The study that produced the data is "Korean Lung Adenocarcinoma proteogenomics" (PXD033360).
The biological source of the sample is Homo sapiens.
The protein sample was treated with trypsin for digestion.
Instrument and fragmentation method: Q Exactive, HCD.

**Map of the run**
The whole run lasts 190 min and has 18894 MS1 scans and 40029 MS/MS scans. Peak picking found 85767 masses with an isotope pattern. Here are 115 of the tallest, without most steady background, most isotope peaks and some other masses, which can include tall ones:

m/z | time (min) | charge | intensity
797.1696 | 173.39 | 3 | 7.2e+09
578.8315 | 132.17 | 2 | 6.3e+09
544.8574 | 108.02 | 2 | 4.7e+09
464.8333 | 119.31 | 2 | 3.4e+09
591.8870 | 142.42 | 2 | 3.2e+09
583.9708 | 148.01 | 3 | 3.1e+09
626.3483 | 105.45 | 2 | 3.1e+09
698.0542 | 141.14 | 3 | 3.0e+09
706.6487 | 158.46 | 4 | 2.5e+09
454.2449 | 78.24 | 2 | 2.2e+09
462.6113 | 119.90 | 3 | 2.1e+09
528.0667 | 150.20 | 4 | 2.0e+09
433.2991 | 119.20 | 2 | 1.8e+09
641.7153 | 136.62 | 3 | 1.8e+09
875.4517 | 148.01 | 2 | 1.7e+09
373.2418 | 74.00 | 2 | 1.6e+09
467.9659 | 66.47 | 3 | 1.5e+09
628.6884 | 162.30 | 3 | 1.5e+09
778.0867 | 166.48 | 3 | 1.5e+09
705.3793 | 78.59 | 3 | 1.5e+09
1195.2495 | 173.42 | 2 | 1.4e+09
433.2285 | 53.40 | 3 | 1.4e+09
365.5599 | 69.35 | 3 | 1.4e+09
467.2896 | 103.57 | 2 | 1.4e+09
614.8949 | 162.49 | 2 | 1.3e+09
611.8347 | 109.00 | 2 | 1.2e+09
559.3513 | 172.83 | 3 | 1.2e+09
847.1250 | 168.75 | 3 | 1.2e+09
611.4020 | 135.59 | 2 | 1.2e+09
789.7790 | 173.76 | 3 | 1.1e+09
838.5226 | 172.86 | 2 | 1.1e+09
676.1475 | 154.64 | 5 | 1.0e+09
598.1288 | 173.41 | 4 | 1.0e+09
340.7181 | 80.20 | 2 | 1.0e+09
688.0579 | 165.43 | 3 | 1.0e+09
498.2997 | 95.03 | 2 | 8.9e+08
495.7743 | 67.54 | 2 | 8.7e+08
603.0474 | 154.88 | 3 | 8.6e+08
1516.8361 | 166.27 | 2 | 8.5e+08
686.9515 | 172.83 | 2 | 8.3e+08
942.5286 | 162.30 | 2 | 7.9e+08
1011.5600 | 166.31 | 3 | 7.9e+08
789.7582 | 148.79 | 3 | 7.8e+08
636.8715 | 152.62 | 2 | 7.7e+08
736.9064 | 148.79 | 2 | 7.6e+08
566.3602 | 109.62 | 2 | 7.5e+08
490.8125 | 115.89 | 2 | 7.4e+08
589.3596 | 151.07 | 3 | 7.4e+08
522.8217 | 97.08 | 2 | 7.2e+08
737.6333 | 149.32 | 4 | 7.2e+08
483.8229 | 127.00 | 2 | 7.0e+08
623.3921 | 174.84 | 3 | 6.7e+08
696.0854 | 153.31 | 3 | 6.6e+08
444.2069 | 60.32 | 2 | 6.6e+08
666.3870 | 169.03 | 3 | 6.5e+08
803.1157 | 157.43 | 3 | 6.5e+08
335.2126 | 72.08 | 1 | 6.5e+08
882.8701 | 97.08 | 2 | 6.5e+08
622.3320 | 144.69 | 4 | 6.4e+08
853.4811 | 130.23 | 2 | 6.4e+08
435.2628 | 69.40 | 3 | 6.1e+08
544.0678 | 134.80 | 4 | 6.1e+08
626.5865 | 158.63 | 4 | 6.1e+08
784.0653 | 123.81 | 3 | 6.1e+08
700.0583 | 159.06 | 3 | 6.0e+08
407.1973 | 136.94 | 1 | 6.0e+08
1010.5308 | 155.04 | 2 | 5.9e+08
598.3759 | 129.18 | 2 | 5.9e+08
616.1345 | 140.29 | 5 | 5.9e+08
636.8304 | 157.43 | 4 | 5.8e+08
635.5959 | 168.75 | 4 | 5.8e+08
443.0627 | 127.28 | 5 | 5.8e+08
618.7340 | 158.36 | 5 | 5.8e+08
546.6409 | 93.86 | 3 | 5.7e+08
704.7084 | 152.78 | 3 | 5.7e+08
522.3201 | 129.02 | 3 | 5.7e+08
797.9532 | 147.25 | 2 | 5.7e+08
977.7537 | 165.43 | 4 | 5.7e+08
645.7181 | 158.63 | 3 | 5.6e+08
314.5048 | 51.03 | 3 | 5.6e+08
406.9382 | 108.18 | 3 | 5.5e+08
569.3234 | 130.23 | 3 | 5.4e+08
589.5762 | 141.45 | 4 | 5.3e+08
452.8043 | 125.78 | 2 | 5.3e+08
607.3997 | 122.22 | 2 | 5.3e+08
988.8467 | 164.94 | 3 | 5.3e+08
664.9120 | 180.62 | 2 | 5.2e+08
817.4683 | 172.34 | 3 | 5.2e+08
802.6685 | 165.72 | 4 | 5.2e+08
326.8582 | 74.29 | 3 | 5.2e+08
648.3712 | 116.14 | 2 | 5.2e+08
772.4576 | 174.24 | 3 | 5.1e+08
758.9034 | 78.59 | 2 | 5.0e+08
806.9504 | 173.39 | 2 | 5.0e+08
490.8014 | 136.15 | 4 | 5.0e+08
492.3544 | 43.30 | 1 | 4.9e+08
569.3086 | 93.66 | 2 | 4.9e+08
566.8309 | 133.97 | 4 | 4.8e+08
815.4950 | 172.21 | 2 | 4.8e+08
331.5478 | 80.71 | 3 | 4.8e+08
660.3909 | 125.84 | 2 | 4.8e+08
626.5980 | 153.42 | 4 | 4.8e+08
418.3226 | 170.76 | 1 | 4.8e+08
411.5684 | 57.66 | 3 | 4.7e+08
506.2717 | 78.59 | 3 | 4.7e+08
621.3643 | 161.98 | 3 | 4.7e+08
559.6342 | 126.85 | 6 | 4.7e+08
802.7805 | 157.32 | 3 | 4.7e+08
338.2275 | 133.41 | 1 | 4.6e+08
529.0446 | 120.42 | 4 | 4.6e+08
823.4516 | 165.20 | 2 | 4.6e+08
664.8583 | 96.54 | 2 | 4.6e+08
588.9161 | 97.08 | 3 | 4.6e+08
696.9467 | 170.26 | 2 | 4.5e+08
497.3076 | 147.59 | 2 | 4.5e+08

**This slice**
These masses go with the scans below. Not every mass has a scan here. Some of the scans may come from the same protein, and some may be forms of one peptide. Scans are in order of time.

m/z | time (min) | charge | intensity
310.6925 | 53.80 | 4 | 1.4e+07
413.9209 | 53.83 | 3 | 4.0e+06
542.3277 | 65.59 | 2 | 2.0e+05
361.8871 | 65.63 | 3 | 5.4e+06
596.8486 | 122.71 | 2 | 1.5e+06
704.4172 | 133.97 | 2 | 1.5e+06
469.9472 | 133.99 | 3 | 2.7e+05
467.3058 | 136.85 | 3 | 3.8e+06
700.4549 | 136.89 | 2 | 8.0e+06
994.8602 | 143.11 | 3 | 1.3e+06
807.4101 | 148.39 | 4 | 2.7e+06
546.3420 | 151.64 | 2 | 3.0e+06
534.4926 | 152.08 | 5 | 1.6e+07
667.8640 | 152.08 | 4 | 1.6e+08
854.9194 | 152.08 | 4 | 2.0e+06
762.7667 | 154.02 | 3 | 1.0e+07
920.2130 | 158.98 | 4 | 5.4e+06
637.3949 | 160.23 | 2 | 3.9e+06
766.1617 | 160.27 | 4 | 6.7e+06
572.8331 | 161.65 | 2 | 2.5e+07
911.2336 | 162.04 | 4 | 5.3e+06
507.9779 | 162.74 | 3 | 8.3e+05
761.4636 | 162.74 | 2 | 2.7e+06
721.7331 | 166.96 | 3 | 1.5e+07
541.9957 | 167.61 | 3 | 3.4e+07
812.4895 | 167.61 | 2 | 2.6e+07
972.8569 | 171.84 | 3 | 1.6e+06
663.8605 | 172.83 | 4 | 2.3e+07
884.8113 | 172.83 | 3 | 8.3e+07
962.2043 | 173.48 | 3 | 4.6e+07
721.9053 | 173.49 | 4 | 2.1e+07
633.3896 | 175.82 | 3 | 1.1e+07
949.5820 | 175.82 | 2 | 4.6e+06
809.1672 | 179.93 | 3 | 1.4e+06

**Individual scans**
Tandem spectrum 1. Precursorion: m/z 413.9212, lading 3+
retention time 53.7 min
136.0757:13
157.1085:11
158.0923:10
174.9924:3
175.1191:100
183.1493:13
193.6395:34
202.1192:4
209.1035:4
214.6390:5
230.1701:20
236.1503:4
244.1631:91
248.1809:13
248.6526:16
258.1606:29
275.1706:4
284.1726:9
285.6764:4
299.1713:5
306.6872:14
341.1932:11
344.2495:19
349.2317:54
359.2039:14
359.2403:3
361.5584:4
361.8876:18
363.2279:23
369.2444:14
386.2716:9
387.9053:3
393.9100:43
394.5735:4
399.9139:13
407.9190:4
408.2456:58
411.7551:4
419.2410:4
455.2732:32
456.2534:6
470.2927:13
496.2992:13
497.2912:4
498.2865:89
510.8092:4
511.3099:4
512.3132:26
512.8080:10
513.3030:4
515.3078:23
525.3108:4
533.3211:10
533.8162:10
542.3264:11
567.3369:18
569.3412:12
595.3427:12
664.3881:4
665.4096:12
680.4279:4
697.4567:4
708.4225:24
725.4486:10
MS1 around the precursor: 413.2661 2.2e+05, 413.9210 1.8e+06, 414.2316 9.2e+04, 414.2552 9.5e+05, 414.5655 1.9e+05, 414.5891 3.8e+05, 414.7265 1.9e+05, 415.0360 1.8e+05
Candidate: (+229.16)-REPLPSRR [high, 99%]
Fragment assignments:
157.1085 → y1-H2O
158.0923 → y1-NH3
175.1191 → y1
193.6395 → b1^2+
230.1701 → tag ion
258.1606 → b2^2+
306.6872 → b3^2+
341.1932 → internal PSR
363.2279 → b4^2+
386.2716 → b1
407.9190 → parent-H2O^3+
408.2456 → parent-NH3^3+
411.7551 → b5^2+
455.2732 → b6^2+
497.2912 → y4-H2O
498.2865 → b2-NH3
533.3211 → b7^2+
595.3427 → b3-NH3
697.4567 → a4
708.4225 → b4-NH3
725.4486 → b4

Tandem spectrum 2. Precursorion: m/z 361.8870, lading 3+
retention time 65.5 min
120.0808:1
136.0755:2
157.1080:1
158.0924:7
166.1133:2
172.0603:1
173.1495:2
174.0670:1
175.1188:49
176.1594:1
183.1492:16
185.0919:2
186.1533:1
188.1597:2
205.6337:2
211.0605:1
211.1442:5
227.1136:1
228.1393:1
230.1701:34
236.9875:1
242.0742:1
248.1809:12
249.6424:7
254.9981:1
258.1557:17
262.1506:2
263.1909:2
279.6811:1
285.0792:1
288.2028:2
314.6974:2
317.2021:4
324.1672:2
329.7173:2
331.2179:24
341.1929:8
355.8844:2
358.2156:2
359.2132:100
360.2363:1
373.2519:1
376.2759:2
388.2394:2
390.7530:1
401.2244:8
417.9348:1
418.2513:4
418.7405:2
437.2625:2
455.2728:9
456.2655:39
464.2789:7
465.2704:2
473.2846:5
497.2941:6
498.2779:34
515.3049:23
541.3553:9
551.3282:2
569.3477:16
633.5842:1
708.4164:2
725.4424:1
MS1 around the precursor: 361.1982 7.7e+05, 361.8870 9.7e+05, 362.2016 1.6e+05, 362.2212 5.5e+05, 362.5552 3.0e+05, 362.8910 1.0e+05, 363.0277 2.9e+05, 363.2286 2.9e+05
Relative to scan 1, this peptide measures about 156.10 Da lighter. The peaks in common include scan 1's y1. Shifted by that mass, divided by the ion's charge: scan 1's b4 to 569.3477 (b3 here), b7^2+ to 455.2728 (b6^2+ here).
Candidate: (+229.16)-EPLPSRR [high, 99%]
Fragment assignments:
157.1080 → y1-H2O
158.0924 → y1-NH3
166.1133 → y2^2+
175.1188 → y1
183.1492 → internal PL-CO
185.0919 → internal PS
211.1442 → internal PL
230.1701 → tag ion
249.6424 → y4-NH3^2+
258.1557 → y4^2+
314.6974 → y5^2+
331.2179 → y2
341.1929 → internal PSR
355.8844 → parent-H2O^3+
359.2132 → b1
401.2244 → y3-NH3
418.2513 → y3
455.2728 → b6^2+
456.2655 → b2
497.2941 → y4-H2O
498.2779 → y4-NH3
515.3049 → y4
541.3553 → a3
551.3282 → internal PLPSR
569.3477 → b3
708.4164 → y6-NH3
725.4424 → y6

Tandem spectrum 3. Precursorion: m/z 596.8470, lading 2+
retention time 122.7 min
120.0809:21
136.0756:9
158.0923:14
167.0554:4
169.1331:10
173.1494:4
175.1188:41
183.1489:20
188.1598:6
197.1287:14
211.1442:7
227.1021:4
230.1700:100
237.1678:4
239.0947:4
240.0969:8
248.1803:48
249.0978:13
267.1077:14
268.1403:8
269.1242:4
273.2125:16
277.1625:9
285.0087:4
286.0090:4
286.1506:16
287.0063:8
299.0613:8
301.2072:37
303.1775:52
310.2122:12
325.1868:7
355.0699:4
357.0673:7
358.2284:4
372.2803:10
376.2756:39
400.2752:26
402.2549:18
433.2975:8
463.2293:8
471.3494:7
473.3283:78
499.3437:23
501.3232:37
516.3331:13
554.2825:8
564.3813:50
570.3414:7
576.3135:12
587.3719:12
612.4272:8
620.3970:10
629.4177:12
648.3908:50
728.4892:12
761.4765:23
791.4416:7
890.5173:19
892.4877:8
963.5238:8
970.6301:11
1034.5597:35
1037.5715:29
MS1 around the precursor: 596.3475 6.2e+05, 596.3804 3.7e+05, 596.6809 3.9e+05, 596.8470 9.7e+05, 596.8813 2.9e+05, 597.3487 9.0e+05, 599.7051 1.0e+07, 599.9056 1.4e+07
Candidate: (+229.16)-ATVFLEQR [high, 99%]
Fragment assignments:
120.0809 → imm F
158.0923 → y1-NH3
175.1188 → y1
230.1700 → tag ion
273.2125 → a1
286.1506 → y2-NH3
301.2072 → b1
303.1775 → y2
402.2549 → b2
473.3283 → a3
501.3232 → b3
620.3970 → a4
648.3908 → b4
761.4765 → b5
791.4416 → y6
890.5173 → b6
892.4877 → y7

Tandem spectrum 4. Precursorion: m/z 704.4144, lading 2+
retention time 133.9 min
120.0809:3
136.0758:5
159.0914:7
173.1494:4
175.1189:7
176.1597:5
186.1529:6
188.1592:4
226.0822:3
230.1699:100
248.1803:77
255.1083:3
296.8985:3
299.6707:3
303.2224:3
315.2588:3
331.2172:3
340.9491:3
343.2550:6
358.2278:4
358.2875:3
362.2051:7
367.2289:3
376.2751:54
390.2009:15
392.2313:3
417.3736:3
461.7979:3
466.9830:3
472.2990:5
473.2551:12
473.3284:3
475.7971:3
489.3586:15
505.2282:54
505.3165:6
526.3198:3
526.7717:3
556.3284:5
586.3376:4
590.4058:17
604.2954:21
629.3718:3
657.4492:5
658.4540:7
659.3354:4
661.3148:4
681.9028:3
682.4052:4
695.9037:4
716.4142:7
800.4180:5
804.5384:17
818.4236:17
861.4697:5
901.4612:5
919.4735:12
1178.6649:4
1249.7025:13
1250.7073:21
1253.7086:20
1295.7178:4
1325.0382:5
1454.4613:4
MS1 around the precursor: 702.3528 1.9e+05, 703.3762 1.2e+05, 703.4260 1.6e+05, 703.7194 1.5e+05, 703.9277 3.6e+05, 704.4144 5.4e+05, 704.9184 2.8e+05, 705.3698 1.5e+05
Candidate: (+229.16)-C(+57.02)DVTLTLK(+229.16) [high, 98%]
Fragment assignments:
230.1699 → tag ion
362.2051 → a1
376.2751 → y1
390.2009 → b1
489.3586 → y2
505.2282 → b2
590.4058 → y3
604.2954 → b3
695.9037 → parent-NH3^2+
800.4180 → b5-H2O
804.5384 → y5
818.4236 → b5
901.4612 → b6-H2O
919.4735 → b6

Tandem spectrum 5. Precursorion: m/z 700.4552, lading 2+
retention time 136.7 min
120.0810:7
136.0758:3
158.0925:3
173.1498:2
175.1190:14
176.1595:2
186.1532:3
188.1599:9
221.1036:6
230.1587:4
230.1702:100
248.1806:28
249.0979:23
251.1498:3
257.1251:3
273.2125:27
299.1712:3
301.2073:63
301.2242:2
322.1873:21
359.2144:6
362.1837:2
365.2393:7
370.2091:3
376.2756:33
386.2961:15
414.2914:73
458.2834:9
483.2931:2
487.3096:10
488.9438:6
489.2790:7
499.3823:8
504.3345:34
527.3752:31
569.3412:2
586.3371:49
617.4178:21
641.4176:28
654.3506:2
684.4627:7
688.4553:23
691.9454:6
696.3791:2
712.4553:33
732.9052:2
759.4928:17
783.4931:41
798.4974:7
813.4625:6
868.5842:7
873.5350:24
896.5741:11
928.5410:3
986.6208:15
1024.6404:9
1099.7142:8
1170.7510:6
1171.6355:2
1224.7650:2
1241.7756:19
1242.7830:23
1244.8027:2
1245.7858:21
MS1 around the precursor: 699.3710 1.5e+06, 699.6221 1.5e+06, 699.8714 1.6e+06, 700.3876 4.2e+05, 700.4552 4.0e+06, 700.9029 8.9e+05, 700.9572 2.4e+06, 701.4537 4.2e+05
Candidate: (+229.16)-ALINAAIQK(+229.16) [high, 99%]
Fragment assignments:
230.1702 → tag ion
257.1251 → internal NAA
273.2125 → a1
299.1712 → internal INA
301.2073 → b1
370.2091 → internal INAA
376.2756 → y1
386.2961 → a2
414.2914 → b2
487.3096 → y2-NH3
499.3823 → a3
504.3345 → y2
527.3752 → b3
617.4178 → y3
641.4176 → b4
684.4627 → a5
688.4553 → y4
691.9454 → parent-NH3^2+
712.4553 → b5
759.4928 → y5
783.4931 → b6
868.5842 → a7
873.5350 → y6
896.5741 → b7
986.6208 → y7
1024.6404 → b8

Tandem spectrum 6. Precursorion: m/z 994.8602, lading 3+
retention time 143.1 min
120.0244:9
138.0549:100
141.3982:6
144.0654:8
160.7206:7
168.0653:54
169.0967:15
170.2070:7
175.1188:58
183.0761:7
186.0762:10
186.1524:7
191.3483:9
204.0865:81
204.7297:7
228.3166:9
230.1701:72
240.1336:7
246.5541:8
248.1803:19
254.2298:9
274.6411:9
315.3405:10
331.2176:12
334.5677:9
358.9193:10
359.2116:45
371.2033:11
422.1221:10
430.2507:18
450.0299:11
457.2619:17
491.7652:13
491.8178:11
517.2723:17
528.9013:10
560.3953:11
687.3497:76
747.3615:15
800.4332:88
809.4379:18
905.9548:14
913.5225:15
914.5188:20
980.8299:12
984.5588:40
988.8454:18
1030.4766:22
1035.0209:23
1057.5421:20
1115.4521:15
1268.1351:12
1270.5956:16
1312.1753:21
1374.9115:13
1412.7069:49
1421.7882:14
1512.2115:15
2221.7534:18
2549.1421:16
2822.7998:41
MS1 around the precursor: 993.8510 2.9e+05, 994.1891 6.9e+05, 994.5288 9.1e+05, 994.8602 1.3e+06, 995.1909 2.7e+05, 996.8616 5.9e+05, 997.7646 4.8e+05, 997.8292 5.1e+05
Candidate: (+229.16)-EAGAELLAVSAPALQGSRPGETEENVR via the M+2 peak [fairly high, 90%]
Fragment assignments:
175.1188 → y1
230.1701 → tag ion
240.1336 → internal APA
331.2176 → a1
359.2116 → b1
371.2033 → y3-NH3
430.2507 → b2
517.2723 → y4
687.3497 → b5
747.3615 → y6
800.4332 → b6
905.9548 → y17^2+
913.5225 → b7
914.5188 → b7 isotope
984.5588 → b8
1030.4766 → y9

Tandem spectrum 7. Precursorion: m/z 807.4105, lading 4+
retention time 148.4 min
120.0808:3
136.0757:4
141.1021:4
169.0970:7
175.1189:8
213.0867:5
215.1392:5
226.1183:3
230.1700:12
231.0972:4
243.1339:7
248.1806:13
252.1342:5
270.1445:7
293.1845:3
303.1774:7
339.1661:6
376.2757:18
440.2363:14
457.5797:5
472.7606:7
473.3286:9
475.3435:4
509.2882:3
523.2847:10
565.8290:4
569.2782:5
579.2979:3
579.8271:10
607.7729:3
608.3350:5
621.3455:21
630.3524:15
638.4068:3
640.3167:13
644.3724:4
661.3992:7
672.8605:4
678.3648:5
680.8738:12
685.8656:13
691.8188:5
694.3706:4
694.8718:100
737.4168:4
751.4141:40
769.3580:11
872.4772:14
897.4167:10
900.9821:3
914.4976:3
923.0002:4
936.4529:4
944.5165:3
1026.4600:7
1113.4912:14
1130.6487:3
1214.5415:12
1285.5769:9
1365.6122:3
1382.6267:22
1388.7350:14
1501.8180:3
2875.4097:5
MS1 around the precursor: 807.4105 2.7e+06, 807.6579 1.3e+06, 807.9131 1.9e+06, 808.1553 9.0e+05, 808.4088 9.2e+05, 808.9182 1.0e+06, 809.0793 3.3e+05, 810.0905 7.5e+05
Candidate: (+229.16)-RFQPGETLTEILETPATSEQEAEHQR [high, 99%]
Fragment assignments:
120.0808 → imm F
141.1021 → internal PA-CO
169.0970 → internal PA
175.1189 → y1
213.0867 → internal ET-H2O
215.1392 → internal TL
226.1183 → internal QP
230.1700 → tag ion
231.0972 → internal ET
243.1339 → internal EI
252.1342 → internal TPA-H2O
270.1445 → internal TPA
303.1774 → y2
440.2363 → y3
472.7606 → b6^2+
523.2847 → b7^2+
569.2782 → y4
579.8271 → b8^2+
607.7729 → y10^2+
621.3455 → b9-H2O^2+
630.3524 → b9^2+
640.3167 → y5
644.3724 → b3-NH3
661.3992 → b3
685.8656 → b10-H2O^2+
691.8188 → y12^2+
694.8718 → b10^2+
751.4141 → b11^2+
769.3580 → y6
872.4772 → b13^2+
897.4167 → y7
923.0002 → b14^2+
944.5165 → b6
1026.4600 → y8
1113.4912 → y9
1214.5415 → y10
1285.5769 → y11
1365.6122 → y12-NH3
1382.6267 → y12
1388.7350 → b10
1501.8180 → b11

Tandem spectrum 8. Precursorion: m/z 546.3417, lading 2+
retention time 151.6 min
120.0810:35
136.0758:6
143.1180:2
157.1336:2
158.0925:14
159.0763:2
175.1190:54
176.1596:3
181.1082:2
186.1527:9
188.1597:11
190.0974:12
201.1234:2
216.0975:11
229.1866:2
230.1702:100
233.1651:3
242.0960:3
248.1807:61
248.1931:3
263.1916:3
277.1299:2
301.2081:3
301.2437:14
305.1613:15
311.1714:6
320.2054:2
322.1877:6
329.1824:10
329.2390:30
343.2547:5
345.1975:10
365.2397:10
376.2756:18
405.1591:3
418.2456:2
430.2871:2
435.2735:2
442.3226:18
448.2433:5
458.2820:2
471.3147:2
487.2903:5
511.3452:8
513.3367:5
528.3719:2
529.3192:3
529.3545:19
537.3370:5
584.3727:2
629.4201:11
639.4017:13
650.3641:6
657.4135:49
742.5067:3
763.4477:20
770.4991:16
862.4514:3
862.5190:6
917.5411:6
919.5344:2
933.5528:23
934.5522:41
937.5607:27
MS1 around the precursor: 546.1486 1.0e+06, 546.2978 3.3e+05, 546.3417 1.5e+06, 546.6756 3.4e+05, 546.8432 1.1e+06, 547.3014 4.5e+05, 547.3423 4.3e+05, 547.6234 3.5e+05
Candidate: (+229.16)-VLSQIFR [high, 98%]
Fragment assignments:
120.0810 → imm F
158.0925 → y1-NH3
175.1190 → y1
201.1234 → internal LS
216.0975 → internal SQ
230.1702 → tag ion
301.2437 → a1
305.1613 → y2-NH3
311.1714 → internal LSQ-H2O
322.1877 → y2
329.1824 → internal LSQ
329.2390 → b1
418.2456 → y3-NH3
435.2735 → y3
442.3226 → b2
511.3452 → b3-H2O
529.3545 → b3
537.3370 → parent-H2O^2+
629.4201 → a4
639.4017 → b4-H2O
650.3641 → y5
657.4135 → b4
742.5067 → a5
763.4477 → y6
770.4991 → b5

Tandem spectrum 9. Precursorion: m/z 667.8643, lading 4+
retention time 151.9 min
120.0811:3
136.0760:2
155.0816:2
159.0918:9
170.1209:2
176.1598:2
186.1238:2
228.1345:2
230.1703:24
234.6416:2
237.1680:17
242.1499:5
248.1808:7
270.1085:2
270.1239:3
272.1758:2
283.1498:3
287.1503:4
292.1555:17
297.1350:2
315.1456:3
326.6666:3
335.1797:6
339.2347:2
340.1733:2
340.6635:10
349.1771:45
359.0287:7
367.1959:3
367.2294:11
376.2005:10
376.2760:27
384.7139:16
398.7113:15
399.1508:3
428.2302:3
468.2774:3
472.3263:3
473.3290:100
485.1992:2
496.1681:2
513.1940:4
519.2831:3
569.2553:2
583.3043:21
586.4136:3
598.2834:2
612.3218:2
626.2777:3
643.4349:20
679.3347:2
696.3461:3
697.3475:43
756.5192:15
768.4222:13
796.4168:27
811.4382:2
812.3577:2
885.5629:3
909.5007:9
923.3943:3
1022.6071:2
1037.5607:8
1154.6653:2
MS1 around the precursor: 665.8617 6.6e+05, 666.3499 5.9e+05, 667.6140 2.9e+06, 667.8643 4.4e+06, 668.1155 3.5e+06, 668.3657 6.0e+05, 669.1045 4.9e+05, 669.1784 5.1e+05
Candidate: (+229.16)-HTDNVIQWLNAM(+15.99)DEIGLPK(+229.16) [fairly high, 90%]
Fragment assignments:
159.0918 → imm W
228.1345 → internal LN
230.1703 → tag ion
234.6416 → b2^2+
237.1680 → y2^2+
242.1499 → internal IQ
283.1498 → b3-H2O^2+
287.1503 → internal QW-CO
292.1555 → b3^2+
315.1456 → internal QW
339.2347 → a1
340.1733 → b4-H2O^2+
340.6635 → b4-NH3^2+
349.1771 → b4^2+
367.2294 → b1
376.2760 → y1
398.7113 → b5^2+
428.2302 → internal IQW
468.2774 → b2
473.3290 → y2
519.2831 → b7^2+
583.3043 → b3
586.4136 → y3
612.3218 → b8^2+
643.4349 → y4
679.3347 → b4-H2O
697.3475 → b4
756.5192 → y5
768.4222 → a5
796.4168 → b5
885.5629 → y6
909.5007 → b6
1037.5607 → b7
1154.6653 → y9-CH4SO

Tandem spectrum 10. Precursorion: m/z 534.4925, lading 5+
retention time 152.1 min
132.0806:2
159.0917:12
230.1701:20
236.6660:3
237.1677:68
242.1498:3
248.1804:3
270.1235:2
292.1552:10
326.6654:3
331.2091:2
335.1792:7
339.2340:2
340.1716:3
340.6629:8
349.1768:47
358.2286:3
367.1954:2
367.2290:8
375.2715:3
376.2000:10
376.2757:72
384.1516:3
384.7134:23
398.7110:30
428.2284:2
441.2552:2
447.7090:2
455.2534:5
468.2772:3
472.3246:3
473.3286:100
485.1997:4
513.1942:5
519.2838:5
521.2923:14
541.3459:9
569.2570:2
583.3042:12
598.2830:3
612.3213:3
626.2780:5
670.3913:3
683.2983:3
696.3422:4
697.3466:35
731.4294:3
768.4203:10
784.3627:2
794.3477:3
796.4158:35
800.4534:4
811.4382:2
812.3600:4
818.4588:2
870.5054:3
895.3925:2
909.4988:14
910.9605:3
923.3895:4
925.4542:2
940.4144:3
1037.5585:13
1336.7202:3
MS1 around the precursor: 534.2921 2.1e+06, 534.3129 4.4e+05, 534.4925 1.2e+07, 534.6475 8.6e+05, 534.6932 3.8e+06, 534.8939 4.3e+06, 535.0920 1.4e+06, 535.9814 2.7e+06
The same neutral mass as scan 9, at another charge and at about the same time. Recurring here: that scan's b5^2+, b6, b7, b7^2+, b8^2+, y1, y2 and y2^2+.
Candidate: (+229.16)-HTDNVIQWLNAM(+15.99)DEIGLPK(+229.16) [fairly high, 90%]
Fragment assignments:
159.0917 → imm W
230.1701 → tag ion
237.1677 → y2^2+
242.1498 → internal IQ
292.1552 → b3^2+
339.2340 → a1
340.1716 → b4-H2O^2+
340.6629 → b4-NH3^2+
349.1768 → b4^2+
367.2290 → b1
376.2757 → y1
398.7110 → b5^2+
428.2284 → internal IQW
455.2534 → b6^2+
468.2772 → b2
473.3286 → y2
519.2838 → b7^2+
583.3042 → b3
612.3213 → b8^2+
697.3466 → b4
768.4203 → a5
796.4158 → b5
909.4988 → b6
1037.5585 → b7
1336.7202 → b9
Probably mixed in: (+229.16)-GAYPLSIEPIGVR, charge 3, m/z 534.31; its peaks: y3 331.2091, b2 358.2286, b3 521.2923, y5 541.3459, y6 670.3913, b5 731.4294, b6 818.4588, y8 870.5054

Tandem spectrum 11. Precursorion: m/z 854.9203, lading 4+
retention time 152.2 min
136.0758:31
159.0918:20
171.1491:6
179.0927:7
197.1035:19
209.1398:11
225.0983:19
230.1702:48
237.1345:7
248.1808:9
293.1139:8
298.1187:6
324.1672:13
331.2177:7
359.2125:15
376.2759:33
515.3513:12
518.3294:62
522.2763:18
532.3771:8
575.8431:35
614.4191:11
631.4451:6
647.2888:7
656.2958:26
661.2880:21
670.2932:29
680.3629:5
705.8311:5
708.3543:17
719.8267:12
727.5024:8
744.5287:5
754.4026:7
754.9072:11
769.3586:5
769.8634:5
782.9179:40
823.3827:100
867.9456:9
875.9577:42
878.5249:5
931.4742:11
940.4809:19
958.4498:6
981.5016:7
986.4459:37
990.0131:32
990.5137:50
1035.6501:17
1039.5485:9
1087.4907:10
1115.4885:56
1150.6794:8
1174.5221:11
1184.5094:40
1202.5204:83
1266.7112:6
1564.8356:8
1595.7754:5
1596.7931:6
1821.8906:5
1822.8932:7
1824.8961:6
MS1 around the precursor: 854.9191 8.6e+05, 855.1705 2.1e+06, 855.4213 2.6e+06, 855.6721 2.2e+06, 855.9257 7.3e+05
Candidate: (+229.16)-EYWDYESHVVEWGNQDDYQLVRK(+229.16) [high, 99%]
Fragment assignments:
136.0758 → imm Y
159.0918 → imm W
197.1035 → internal SH-CO
209.1398 → internal HV-CO
225.0983 → internal SH
230.1702 → tag ion
237.1345 → internal HV
293.1139 → internal YE
324.1672 → internal SHV
331.2177 → a1
359.2125 → b1
376.2759 → y1
515.3513 → y2-NH3
518.3294 → y6^2+
522.2763 → b2
532.3771 → y2
575.8431 → y7^2+
614.4191 → y3-NH3
631.4451 → y3
661.2880 → b8-H2O^2+
670.2932 → b8^2+
680.3629 → a3
708.3543 → b3
719.8267 → b9^2+
727.5024 → y4-NH3
744.5287 → y4
754.4026 → y10^2+
754.9072 → y10^2+ isotope
769.3586 → b10^2+
769.8634 → b10^2+ isotope
782.9179 → y11^2+
823.3827 → b4
875.9577 → y12^2+
931.4742 → y13-H2O^2+
940.4809 → y13^2+
958.4498 → a5
981.5016 → y14-NH3^2+
986.4459 → b5
990.0131 → y14^2+
990.5137 → y14^2+ isotope
1035.6501 → y6
1039.5485 → y15^2+
1087.4907 → a6
1115.4885 → b6
1150.6794 → y7
1174.5221 → a7
1184.5094 → b7-H2O
1202.5204 → b7
1564.8356 → y11

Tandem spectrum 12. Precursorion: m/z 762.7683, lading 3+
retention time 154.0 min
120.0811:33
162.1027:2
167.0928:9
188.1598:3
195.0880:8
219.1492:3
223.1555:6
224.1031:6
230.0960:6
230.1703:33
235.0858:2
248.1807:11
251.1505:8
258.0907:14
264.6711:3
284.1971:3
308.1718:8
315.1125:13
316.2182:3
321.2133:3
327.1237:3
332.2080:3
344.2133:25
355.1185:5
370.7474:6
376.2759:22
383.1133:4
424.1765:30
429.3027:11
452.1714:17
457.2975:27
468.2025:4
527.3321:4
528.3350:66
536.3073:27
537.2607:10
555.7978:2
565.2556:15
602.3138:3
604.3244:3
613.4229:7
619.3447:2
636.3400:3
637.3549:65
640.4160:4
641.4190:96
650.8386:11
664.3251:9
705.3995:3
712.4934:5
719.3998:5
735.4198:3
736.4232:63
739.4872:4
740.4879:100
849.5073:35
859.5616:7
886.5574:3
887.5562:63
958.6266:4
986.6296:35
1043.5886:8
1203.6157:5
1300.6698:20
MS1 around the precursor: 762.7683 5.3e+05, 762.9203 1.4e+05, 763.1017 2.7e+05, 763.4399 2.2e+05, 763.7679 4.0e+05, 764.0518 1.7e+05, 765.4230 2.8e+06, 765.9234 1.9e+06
Candidate: (+229.16)-NIAIVFVPC(+57.02)GHLVTC(+57.02)K(+229.16) [high, 99%]
Fragment assignments:
120.0811 → imm F
167.0928 → internal GH-CO
195.0880 → internal GH
223.1555 → internal HL-CO
230.0960 → internal PC(+57.02)-CO
230.1703 → tag ion
251.1505 → internal HL
258.0907 → internal PC(+57.02)
284.1971 → internal AIV
308.1718 → internal GHL
315.1125 → internal PC(+57.02)G
316.2182 → a1
344.2133 → b1
355.1185 → internal C(+57.02)GH
376.2759 → y1
429.3027 → a2
452.1714 → internal PC(+57.02)GH
457.2975 → b2
468.2025 → internal C(+57.02)GHL
528.3350 → b3
536.3073 → y2
565.2556 → internal PC(+57.02)GHL
602.3138 → y8^2+
613.4229 → a4
619.3447 → y3-H2O
637.3549 → y3
641.4190 → b4
650.8386 → y9^2+
664.3251 → internal PC(+57.02)GHLV
712.4934 → a5
719.3998 → b11^2+
736.4232 → y4
740.4879 → b5
849.5073 → y5
859.5616 → a6
887.5562 → b6
958.6266 → a7
986.6296 → b7
1043.5886 → y7
1203.6157 → y8
1300.6698 → y9

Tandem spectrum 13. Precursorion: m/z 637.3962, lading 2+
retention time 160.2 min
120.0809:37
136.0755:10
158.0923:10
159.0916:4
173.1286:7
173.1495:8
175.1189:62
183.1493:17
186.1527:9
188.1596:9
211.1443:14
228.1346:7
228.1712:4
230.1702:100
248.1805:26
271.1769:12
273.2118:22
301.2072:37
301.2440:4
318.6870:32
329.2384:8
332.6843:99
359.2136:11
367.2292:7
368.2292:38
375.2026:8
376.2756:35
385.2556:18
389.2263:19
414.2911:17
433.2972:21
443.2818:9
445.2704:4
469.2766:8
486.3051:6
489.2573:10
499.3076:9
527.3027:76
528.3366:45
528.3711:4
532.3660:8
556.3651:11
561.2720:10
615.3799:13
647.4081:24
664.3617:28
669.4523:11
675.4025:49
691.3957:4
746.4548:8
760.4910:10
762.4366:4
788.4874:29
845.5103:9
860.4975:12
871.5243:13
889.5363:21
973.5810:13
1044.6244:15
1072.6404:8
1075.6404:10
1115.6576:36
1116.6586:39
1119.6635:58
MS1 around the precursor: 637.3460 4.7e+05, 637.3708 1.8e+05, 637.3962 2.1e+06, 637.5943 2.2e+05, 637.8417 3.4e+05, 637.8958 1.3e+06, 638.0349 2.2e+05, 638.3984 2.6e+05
Candidate: (+229.16)-ALNFLTPLR [high, 99%]
Fragment assignments:
120.0809 → imm F
158.0923 → y1-NH3
175.1189 → y1
230.1702 → tag ion
271.1769 → y2-NH3
273.2118 → a1
301.2072 → b1
368.2292 → y3-NH3
375.2026 → internal LNF
385.2556 → y3
414.2911 → b2
469.2766 → y4-NH3
486.3051 → y4
528.3366 → b3
647.4081 → a4
675.4025 → b4
746.4548 → y6
760.4910 → a5
788.4874 → b5
860.4975 → y7
871.5243 → b6-H2O
889.5363 → b6
973.5810 → y8

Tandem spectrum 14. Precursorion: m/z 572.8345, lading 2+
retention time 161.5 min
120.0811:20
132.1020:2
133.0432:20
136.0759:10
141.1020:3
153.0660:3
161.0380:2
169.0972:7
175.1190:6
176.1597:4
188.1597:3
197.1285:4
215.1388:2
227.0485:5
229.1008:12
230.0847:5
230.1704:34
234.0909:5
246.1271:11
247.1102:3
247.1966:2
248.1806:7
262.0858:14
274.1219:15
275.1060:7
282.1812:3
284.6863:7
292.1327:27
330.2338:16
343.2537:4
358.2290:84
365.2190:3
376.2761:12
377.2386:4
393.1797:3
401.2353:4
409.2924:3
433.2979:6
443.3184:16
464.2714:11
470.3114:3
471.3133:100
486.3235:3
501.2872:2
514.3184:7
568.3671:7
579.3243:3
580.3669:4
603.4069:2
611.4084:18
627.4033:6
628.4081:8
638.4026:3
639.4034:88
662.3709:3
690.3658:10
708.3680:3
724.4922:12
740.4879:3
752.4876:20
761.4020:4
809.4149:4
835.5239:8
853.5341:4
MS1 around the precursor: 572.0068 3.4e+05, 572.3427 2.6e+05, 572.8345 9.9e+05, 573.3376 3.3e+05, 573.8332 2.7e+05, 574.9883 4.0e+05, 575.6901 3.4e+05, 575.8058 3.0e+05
Candidate: (+229.16)-QIPAITC(+57.02)I [high, 99%]
Fragment assignments:
132.1020 → y1
133.0432 → imm C(cam)
141.1020 → internal PA-CO
169.0972 → internal PA
197.1285 → internal IT-H2O
215.1388 → internal IT
230.1704 → tag ion
234.0909 → internal TC(+57.02)-CO
262.0858 → internal TC(+57.02)
274.1219 → y2-H2O
282.1812 → internal IPA
292.1327 → y2
330.2338 → a1
358.2290 → b1
393.1797 → y3
443.3184 → a2
471.3133 → b2
568.3671 → b3
611.4084 → a4
639.4034 → b4
724.4922 → a5
752.4876 → b5
835.5239 → b6-H2O
853.5341 → b6

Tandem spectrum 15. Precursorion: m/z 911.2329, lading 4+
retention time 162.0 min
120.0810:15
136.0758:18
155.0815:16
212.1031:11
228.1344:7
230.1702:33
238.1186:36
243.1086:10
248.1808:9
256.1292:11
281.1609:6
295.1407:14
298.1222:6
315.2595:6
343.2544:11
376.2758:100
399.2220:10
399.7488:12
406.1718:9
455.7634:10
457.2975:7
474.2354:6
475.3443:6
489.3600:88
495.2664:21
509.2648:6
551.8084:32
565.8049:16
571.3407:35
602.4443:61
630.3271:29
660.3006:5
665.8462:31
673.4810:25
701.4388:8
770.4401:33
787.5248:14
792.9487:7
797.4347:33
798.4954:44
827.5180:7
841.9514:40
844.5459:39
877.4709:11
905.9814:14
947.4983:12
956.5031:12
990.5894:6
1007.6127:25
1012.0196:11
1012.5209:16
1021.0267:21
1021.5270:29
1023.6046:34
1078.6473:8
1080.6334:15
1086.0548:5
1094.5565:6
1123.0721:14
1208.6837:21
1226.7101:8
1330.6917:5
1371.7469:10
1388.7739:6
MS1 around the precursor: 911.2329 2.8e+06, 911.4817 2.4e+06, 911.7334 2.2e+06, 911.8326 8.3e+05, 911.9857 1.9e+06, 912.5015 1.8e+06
Candidate: (+229.16)-INNPELLGQYM(+15.99)IDAGTEFGPGTAYGNALIK(+229.16) [high, 98%]
Fragment assignments:
120.0810 → imm F
136.0758 → imm Y
155.0815 → internal GP
212.1031 → internal NP
230.1702 → tag ion
238.1186 → internal PGT-H2O
243.1086 → internal GNA
256.1292 → internal PGT
315.2595 → a1
343.2544 → b1
376.2758 → y1
406.1718 → internal AYGN
457.2975 → b2
489.3600 → y2
571.3407 → b3
602.4443 → y3
673.4810 → y4
787.5248 → y5
797.4347 → b5
827.5180 → y6-NH3
844.5459 → y6
990.5894 → y7-NH3
1007.6127 → y7
1023.6046 → b7
1078.6473 → y8
1080.6334 → b8
1208.6837 → b9
1371.7469 → b10

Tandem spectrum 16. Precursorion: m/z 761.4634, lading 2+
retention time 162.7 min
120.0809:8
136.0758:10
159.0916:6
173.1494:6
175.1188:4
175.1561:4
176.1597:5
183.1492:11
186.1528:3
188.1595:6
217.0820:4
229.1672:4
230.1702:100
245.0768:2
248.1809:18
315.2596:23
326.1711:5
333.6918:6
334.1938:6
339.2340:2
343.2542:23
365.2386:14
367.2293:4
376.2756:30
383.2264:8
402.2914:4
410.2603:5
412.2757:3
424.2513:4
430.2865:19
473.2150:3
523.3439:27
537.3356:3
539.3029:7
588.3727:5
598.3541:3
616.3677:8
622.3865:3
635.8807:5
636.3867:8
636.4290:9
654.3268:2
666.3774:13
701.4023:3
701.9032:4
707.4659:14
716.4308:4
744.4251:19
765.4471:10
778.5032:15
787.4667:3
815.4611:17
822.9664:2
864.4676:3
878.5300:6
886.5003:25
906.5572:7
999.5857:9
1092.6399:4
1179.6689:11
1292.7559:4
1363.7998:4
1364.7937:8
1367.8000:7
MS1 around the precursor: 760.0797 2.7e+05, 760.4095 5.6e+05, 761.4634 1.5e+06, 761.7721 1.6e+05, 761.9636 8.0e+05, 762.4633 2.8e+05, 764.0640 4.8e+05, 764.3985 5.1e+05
Candidate: (+229.16)-ISWQAAIFK(+229.16) [high, 99%]
Fragment assignments:
120.0809 → imm F
159.0916 → imm W
230.1702 → tag ion
315.2596 → a1
343.2542 → b1
376.2756 → y1
402.2914 → a2
412.2757 → b2-H2O
430.2865 → b2
473.2150 → internal SWQA
523.3439 → y2
588.3727 → a3
598.3541 → b3-H2O
616.3677 → b3
636.4290 → y3
707.4659 → y4
716.4308 → a4
744.4251 → b4
778.5032 → y5
787.4667 → a5
815.4611 → b5
886.5003 → b6
906.5572 → y6
999.5857 → b7
1092.6399 → y7
1179.6689 → y8

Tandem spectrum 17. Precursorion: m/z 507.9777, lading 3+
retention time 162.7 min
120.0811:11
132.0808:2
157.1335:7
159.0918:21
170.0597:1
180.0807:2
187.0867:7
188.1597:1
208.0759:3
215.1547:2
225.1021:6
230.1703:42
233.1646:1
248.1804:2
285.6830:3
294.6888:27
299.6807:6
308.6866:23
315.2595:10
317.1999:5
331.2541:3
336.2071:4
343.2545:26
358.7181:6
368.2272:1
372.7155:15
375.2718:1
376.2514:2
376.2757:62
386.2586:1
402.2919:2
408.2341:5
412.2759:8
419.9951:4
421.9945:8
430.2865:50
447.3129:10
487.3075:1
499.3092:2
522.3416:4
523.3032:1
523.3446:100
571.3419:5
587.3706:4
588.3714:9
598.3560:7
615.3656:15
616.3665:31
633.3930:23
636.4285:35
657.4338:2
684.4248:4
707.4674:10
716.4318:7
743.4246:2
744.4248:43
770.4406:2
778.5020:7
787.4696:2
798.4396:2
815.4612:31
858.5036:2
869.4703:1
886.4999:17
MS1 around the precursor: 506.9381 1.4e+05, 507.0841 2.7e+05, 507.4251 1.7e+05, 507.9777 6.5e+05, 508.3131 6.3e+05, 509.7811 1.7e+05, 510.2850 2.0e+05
The same neutral mass as scan 16, in a different charge state and at about the same time. Recurring here: scan 16's b4, b5, b6, y1, y2, y3, y4 and y5.
Candidate: (+229.16)-ISWQAAIFK(+229.16) [high, 99%]
Fragment assignments:
120.0811 → imm F
159.0918 → imm W
230.1703 → tag ion
315.2595 → a1
343.2545 → b1
376.2757 → y1
402.2919 → a2
412.2759 → b2-H2O
430.2865 → b2
523.3446 → y2
588.3714 → a3
598.3560 → b3-H2O
616.3665 → b3
636.4285 → y3
707.4674 → y4
716.4318 → a4
744.4248 → b4
778.5020 → y5
787.4696 → a5
798.4396 → b5-NH3
815.4612 → b5
858.5036 → a6
869.4703 → b6-NH3
886.4999 → b6

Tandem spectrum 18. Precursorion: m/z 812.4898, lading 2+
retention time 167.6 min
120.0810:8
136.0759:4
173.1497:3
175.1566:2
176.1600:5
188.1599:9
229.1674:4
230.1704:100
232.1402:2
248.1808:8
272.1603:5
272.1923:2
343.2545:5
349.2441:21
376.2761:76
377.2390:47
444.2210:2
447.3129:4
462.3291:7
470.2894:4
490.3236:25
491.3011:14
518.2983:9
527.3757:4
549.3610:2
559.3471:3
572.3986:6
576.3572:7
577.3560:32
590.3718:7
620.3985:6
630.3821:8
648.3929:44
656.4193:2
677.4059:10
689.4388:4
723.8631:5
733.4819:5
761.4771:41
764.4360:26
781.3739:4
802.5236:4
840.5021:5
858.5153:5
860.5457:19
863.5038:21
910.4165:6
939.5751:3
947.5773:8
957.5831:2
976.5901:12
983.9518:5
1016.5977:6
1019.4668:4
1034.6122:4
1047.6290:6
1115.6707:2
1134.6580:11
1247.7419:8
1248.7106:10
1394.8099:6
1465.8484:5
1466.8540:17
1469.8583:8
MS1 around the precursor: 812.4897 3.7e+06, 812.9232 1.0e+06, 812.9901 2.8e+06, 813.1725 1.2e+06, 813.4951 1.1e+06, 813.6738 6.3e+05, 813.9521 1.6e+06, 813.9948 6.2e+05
Candidate: (+229.16)-FLSAIVSSVDK(+229.16) [high, 99%]
Fragment assignments:
120.0810 → imm F
230.1704 → tag ion
272.1603 → internal LSA
349.2441 → a1
376.2761 → y1
377.2390 → b1
462.3291 → a2
490.3236 → b2
491.3011 → y2
549.3610 → a3
559.3471 → b3-H2O
577.3560 → b3
590.3718 → y3
620.3985 → a4
630.3821 → b4-H2O
648.3929 → b4
677.4059 → y4
733.4819 → a5
761.4771 → b5
764.4360 → y5
860.5457 → b6
863.5038 → y6
947.5773 → b7
976.5901 → y7
1016.5977 → b8-H2O
1034.6122 → b8
1047.6290 → y8
1115.6707 → b9-H2O
1134.6580 → y9
1247.7419 → y10
1248.7106 → b10

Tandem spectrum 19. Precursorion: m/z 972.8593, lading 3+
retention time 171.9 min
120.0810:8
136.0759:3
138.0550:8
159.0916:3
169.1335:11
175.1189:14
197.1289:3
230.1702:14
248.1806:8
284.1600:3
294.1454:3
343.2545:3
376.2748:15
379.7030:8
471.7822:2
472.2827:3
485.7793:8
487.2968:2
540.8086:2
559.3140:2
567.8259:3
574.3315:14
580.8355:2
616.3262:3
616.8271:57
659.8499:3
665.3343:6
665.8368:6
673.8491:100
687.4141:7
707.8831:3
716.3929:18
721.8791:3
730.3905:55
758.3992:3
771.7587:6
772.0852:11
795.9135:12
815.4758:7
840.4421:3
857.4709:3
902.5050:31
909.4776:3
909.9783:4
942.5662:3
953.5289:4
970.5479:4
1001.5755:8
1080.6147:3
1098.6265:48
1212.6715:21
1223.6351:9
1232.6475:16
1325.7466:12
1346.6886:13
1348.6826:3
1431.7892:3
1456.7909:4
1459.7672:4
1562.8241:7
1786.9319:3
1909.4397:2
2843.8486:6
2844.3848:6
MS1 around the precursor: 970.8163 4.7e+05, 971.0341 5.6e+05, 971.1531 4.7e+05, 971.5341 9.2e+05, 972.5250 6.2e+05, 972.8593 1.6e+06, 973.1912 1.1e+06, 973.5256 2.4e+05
Candidate: (+229.16)-NREEVIFDNLMLNPVSQLSQAIR via the M+1 peak [high, 99%]
Fragment assignments:
120.0810 → imm F
169.1335 → internal PV-CO
175.1189 → y1
197.1289 → internal PV
230.1702 → tag ion
284.1600 → internal PVS
379.7030 → b4^2+
485.7793 → b6^2+
487.2968 → y4
540.8086 → y10-H2O^2+
559.3140 → b7^2+
574.3315 → y5
616.8271 → b8^2+
665.3343 → b9-NH3^2+
665.8368 → b9-NH3^2+ isotope
673.8491 → b9^2+
687.4141 → y6
721.8791 → b10-NH3^2+
730.3905 → b10^2+
758.3992 → b4
795.9135 → b11^2+
815.4758 → y7
840.4421 → b5-NH3
857.4709 → b5
902.5050 → y8
909.4776 → b13^2+
909.9783 → b13^2+ isotope
953.5289 → b6-NH3
970.5479 → b6
1001.5755 → y9
1080.6147 → y10-H2O
1098.6265 → y10
1212.6715 → y11
1232.6475 → b8
1325.7466 → y12
1346.6886 → b9
1456.7909 → y13
1459.7672 → b10

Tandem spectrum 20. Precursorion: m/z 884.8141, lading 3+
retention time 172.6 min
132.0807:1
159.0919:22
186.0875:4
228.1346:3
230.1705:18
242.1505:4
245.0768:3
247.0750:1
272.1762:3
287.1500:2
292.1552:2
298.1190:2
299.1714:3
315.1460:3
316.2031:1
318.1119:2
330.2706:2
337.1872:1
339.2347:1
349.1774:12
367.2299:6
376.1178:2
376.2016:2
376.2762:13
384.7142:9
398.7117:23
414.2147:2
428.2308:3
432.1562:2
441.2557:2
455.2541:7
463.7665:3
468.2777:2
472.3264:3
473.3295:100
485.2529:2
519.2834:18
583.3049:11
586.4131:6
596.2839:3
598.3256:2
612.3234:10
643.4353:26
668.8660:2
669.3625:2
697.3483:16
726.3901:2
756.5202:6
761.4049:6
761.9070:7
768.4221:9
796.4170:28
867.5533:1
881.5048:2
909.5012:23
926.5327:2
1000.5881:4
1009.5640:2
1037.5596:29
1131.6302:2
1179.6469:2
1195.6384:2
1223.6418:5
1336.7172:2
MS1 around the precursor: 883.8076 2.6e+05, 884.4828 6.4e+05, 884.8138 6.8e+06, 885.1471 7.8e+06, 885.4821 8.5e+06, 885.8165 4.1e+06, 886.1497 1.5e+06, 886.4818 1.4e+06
Relative to scan 10, the neutral mass is about 16.01 Da lighter. Recurring here: that scan's b6, b6^2+, b7, b7^2+, b8^2+, b9, y1 and y2.
Candidate: (+229.16)-HTDNVIQWLNAMDEIGLPK(+229.16) [high, 99%]
Fragment assignments:
159.0919 → imm W
186.0875 → internal NA
228.1346 → internal LN
230.1705 → tag ion
242.1505 → internal IQ
245.0768 → internal DE
247.0750 → internal MD
287.1500 → internal QW-CO
292.1552 → b3^2+
299.1714 → internal LNA
315.1460 → internal QW
318.1119 → internal AMD
339.2347 → a1
349.1774 → b4^2+
367.2299 → b1
376.1178 → internal MDE
376.2762 → y1
398.7117 → b5^2+
414.2147 → internal WLN
428.2308 → internal IQW
432.1562 → internal NAMD
455.2541 → b6^2+
468.2777 → b2
473.3295 → y2
485.2529 → internal WLNA
519.2834 → b7^2+
583.3049 → b3
586.4131 → y3
612.3234 → b8^2+
643.4353 → y4
668.8660 → b9^2+
669.3625 → b9^2+ isotope
697.3483 → b4
756.5202 → y5
761.4049 → b11^2+
761.9070 → b11^2+ isotope
768.4221 → a5
796.4170 → b5
867.5533 → y6-H2O
881.5048 → a6
909.5012 → b6
1000.5881 → y7
1009.5640 → a7
1037.5596 → b7
1131.6302 → y8
1195.6384 → a8
1223.6418 → b8
1336.7172 → b9

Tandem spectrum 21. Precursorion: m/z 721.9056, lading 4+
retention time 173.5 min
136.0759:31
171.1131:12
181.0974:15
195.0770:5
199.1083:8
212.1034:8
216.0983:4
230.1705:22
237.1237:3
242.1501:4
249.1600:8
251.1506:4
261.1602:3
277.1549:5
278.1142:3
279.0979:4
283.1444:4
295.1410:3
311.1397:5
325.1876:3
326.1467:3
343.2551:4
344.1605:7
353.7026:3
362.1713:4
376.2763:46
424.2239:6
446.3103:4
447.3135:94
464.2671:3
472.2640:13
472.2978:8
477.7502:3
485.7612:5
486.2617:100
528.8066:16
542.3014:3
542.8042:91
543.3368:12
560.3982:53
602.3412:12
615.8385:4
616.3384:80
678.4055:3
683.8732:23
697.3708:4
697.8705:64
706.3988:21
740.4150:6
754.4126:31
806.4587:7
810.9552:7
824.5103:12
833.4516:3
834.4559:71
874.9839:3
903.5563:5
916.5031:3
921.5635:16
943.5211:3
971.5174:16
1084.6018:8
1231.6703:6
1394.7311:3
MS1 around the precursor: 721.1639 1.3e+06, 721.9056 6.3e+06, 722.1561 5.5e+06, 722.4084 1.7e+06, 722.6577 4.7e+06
Candidate: (+229.16)-LEAYQHLFYLLQTNPTYLAK(+229.16) [high, 99%]
Fragment assignments:
136.0759 → imm Y
171.1131 → internal PT-CO
181.0974 → internal PT-H2O
199.1083 → internal PT
212.1034 → internal NP
216.0983 → internal TN
230.1705 → tag ion
242.1501 → internal LQ
249.1600 → internal YL-CO
251.1506 → internal HL
261.1602 → internal LF
277.1549 → internal YL
283.1444 → internal FY-CO
311.1397 → internal FY
343.2551 → b1
344.1605 → internal PTY-H2O
362.1713 → internal PTY
376.2763 → y1
424.2239 → internal LFY
447.3135 → y2
472.2978 → b2
477.7502 → b6-NH3^2+
486.2617 → b6^2+
542.8042 → b7^2+
543.3368 → b3
560.3982 → y3
616.3384 → b8^2+
678.4055 → a4
697.8705 → b9^2+
706.3988 → b4
754.4126 → b10^2+
806.4587 → a5
810.9552 → b11^2+
824.5103 → y5
834.4559 → b5
874.9839 → b12^2+
903.5563 → y6-H2O
916.5031 → b13-H2O^2+
921.5635 → y6
943.5211 → a6
971.5174 → b6
1084.6018 → b7
1231.6703 → b8
1394.7311 → b9

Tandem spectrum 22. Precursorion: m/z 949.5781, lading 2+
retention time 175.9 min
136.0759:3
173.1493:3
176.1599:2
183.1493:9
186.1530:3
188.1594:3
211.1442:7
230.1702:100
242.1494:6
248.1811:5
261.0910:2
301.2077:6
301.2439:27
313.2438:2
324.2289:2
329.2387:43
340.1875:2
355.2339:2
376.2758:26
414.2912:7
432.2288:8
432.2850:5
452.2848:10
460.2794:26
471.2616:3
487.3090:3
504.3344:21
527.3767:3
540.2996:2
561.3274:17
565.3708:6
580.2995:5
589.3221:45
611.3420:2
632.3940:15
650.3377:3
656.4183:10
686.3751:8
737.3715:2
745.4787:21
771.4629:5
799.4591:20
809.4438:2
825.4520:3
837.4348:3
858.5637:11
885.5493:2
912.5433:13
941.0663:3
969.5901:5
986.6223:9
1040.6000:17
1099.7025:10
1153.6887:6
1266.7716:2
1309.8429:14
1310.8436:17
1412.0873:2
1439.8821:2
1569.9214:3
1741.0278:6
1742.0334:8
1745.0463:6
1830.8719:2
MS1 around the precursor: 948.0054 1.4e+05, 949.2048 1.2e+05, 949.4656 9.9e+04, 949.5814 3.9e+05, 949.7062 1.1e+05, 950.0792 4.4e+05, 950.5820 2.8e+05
Candidate: (+229.16)-VMEPILQILQQK(+229.16) [high, 99%]
Fragment assignments:
183.1493 → internal PI-CO
211.1442 → internal PI
230.1702 → tag ion
242.1494 → internal LQ
261.0910 → internal ME
301.2439 → a1
324.2289 → internal PIL
329.2387 → b1
340.1875 → internal EPI
355.2339 → internal ILQ
376.2758 → y1
432.2850 → a2
452.2848 → internal PILQ
460.2794 → b2
487.3090 → y2-NH3
504.3344 → y2
561.3274 → a3
565.3708 → internal PILQI
589.3221 → b3
632.3940 → y3
686.3751 → b4
745.4787 → y4
771.4629 → a5
799.4591 → b5
858.5637 → y5
912.5433 → b6
941.0663 → parent-NH3^2+
969.5901 → y6-NH3
986.6223 → y6
1040.6000 → b7
1099.7025 → y7
1153.6887 → b8
1266.7716 → b9
1309.8429 → y9
1310.8436 → y9 isotope
1569.9214 → y11

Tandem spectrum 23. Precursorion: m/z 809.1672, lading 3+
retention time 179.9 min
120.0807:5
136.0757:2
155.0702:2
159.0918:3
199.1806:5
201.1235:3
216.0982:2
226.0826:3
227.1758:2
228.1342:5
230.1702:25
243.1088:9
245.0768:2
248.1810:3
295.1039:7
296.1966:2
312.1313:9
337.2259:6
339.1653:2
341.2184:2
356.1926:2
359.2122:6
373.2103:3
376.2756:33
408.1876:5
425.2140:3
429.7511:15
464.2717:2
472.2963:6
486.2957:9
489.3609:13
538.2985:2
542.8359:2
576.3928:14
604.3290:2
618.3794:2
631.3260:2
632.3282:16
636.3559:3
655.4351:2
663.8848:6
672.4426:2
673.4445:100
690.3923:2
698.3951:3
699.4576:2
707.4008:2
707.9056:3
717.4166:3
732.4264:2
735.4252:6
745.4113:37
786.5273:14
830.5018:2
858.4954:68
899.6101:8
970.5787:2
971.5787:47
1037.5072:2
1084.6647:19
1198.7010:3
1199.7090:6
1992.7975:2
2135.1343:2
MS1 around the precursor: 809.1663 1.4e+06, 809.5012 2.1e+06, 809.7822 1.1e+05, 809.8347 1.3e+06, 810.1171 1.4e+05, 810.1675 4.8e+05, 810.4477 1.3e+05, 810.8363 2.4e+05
Candidate: (+229.16)-ELC(+57.02)LLLLNQSLLLPSLK(+229.16) [high, 99%]
Fragment assignments:
199.1806 → internal LL-CO
201.1235 → internal SL
216.0982 → internal QS
227.1758 → internal LL
228.1342 → internal LN
230.1702 → tag ion
243.1088 → internal NQ
337.2259 → y4^2+
341.2184 → internal LLN
356.1926 → internal LNQ
359.2122 → b1
376.2756 → y1
472.2963 → b2
489.3609 → y2
576.3928 → y3
604.3290 → a3
632.3282 → b3
655.4351 → y4-H2O
673.4445 → y4
717.4166 → a4
745.4113 → b4
786.5273 → y5
830.5018 → a5
858.4954 → b5
899.6101 → y6
971.5787 → b6
1084.6647 → b7
1198.7010 → b8

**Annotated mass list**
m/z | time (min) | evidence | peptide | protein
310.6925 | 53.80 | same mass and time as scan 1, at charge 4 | (+229.16)-REPLPSRR | RBMX (or a close relative)
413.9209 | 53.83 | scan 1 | (+229.16)-REPLPSRR | RBMX (or a close relative)
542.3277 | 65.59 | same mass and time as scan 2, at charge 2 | (+229.16)-EPLPSRR | RBMX (or a close relative)
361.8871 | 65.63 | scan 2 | (+229.16)-EPLPSRR | RBMX (or a close relative)
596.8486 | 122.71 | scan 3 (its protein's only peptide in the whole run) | (+229.16)-ATVFLEQR | C16orf89 (rests on one peptide)
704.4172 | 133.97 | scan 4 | (+229.16)-C(+57.02)DVTLTLK(+229.16) | NBAS
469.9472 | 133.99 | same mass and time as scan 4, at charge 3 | (+229.16)-C(+57.02)DVTLTLK(+229.16) | NBAS
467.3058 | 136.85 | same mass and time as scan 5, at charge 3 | (+229.16)-ALINAAIQK(+229.16) | IQGAP1
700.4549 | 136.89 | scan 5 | (+229.16)-ALINAAIQK(+229.16) | IQGAP1
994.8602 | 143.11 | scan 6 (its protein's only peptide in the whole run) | (+229.16)-EAGAELLAVSAPALQGSRPGETEENVR via the M+2 peak | AFG2B (rests on one peptide)
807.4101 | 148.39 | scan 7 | (+229.16)-RFQPGETLTEILETPATSEQEAEHQR | IQGAP1
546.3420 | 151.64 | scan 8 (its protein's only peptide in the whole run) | (+229.16)-VLSQIFR | AFG2B (rests on one peptide)
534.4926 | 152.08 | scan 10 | (+229.16)-HTDNVIQWLNAM(+15.99)DEIGLPK(+229.16) | IQGAP1
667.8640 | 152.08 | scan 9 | (+229.16)-HTDNVIQWLNAM(+15.99)DEIGLPK(+229.16) | IQGAP1
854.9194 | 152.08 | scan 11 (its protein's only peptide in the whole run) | (+229.16)-EYWDYESHVVEWGNQDDYQLVRK(+229.16) | CSNK2A1 (or a close relative) (rests on one peptide)
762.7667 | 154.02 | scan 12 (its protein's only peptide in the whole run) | (+229.16)-NIAIVFVPC(+57.02)GHLVTC(+57.02)K(+229.16) | XIAP (rests on one peptide)
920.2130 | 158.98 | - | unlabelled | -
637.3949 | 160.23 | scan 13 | (+229.16)-ALNFLTPLR | SH3GLB1
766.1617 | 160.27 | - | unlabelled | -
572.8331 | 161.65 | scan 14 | (+229.16)-QIPAITC(+57.02)I | IQGAP1
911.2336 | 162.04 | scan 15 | (+229.16)-INNPELLGQYM(+15.99)IDAGTEFGPGTAYGNALIK(+229.16) | SH3GLB1
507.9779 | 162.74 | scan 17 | (+229.16)-ISWQAAIFK(+229.16) | PI4KA (or a close relative)
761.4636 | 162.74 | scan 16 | (+229.16)-ISWQAAIFK(+229.16) | PI4KA (or a close relative)
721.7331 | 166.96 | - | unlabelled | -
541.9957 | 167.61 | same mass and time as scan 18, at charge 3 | (+229.16)-FLSAIVSSVDK(+229.16) | IQGAP1
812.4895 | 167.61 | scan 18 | (+229.16)-FLSAIVSSVDK(+229.16) | IQGAP1
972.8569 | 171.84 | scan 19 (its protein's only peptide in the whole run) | (+229.16)-NREEVIFDNLMLNPVSQLSQAIR via the M+1 peak | CEP170B (rests on one peptide)
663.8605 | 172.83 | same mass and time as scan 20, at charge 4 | (+229.16)-HTDNVIQWLNAMDEIGLPK(+229.16) | IQGAP1
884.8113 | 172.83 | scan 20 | (+229.16)-HTDNVIQWLNAMDEIGLPK(+229.16) | IQGAP1
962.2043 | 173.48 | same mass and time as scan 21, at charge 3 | (+229.16)-LEAYQHLFYLLQTNPTYLAK(+229.16) | IQGAP1
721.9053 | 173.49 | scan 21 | (+229.16)-LEAYQHLFYLLQTNPTYLAK(+229.16) | IQGAP1
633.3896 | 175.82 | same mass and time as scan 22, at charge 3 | (+229.16)-VMEPILQILQQK(+229.16) | PI4KA
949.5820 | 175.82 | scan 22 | (+229.16)-VMEPILQILQQK(+229.16) | PI4KA
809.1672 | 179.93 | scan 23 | (+229.16)-ELC(+57.02)LLLLNQSLLLPSLK(+229.16) | NBAS

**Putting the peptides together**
- Scans 1 and 2: 2 peptides of RNA-binding motif protein, X chromosome (RBMX, P38159). These scans cover residues 196-203 of its 391 residues. Each could also come from a close relative.
- Scans 4 and 23: 2 peptides of NBAS subunit of NRZ tethering complex (NBAS, A2RRP1). These scans cover residues 897-904 and 2241-2257 of its 2371 residues.
- Scans 5, 7, 9, 10, 14, 18, 20 and 21: 6 peptides of Ras GTPase-activating-like protein IQGAP1 (IQGAP1, P46940). These scans cover residues 112-130, 393-401, 775-782, 969-988, 1145-1155 and 1397-1422 of its 1657 residues.
- Scans 6 and 8: 2 peptides of ATPase family gene 2 protein homolog B (AFG2B, Q9BVQ7). These scans cover residues 257-283 and 545-551 of its 753 residues.
- Scans 13 and 15: 2 peptides of Endophilin-B1 (SH3GLB1, Q9Y371). These scans cover residues 91-120 and 140-148 of its 365 residues.
- Scans 16, 17 and 22: 2 peptides of Phosphatidylinositol 4-kinase alpha (PI4KA, P42356). These scans cover residues 633-644 and 1842-1850 of its 2102 residues. 1 of the peptides could also come from a close relative.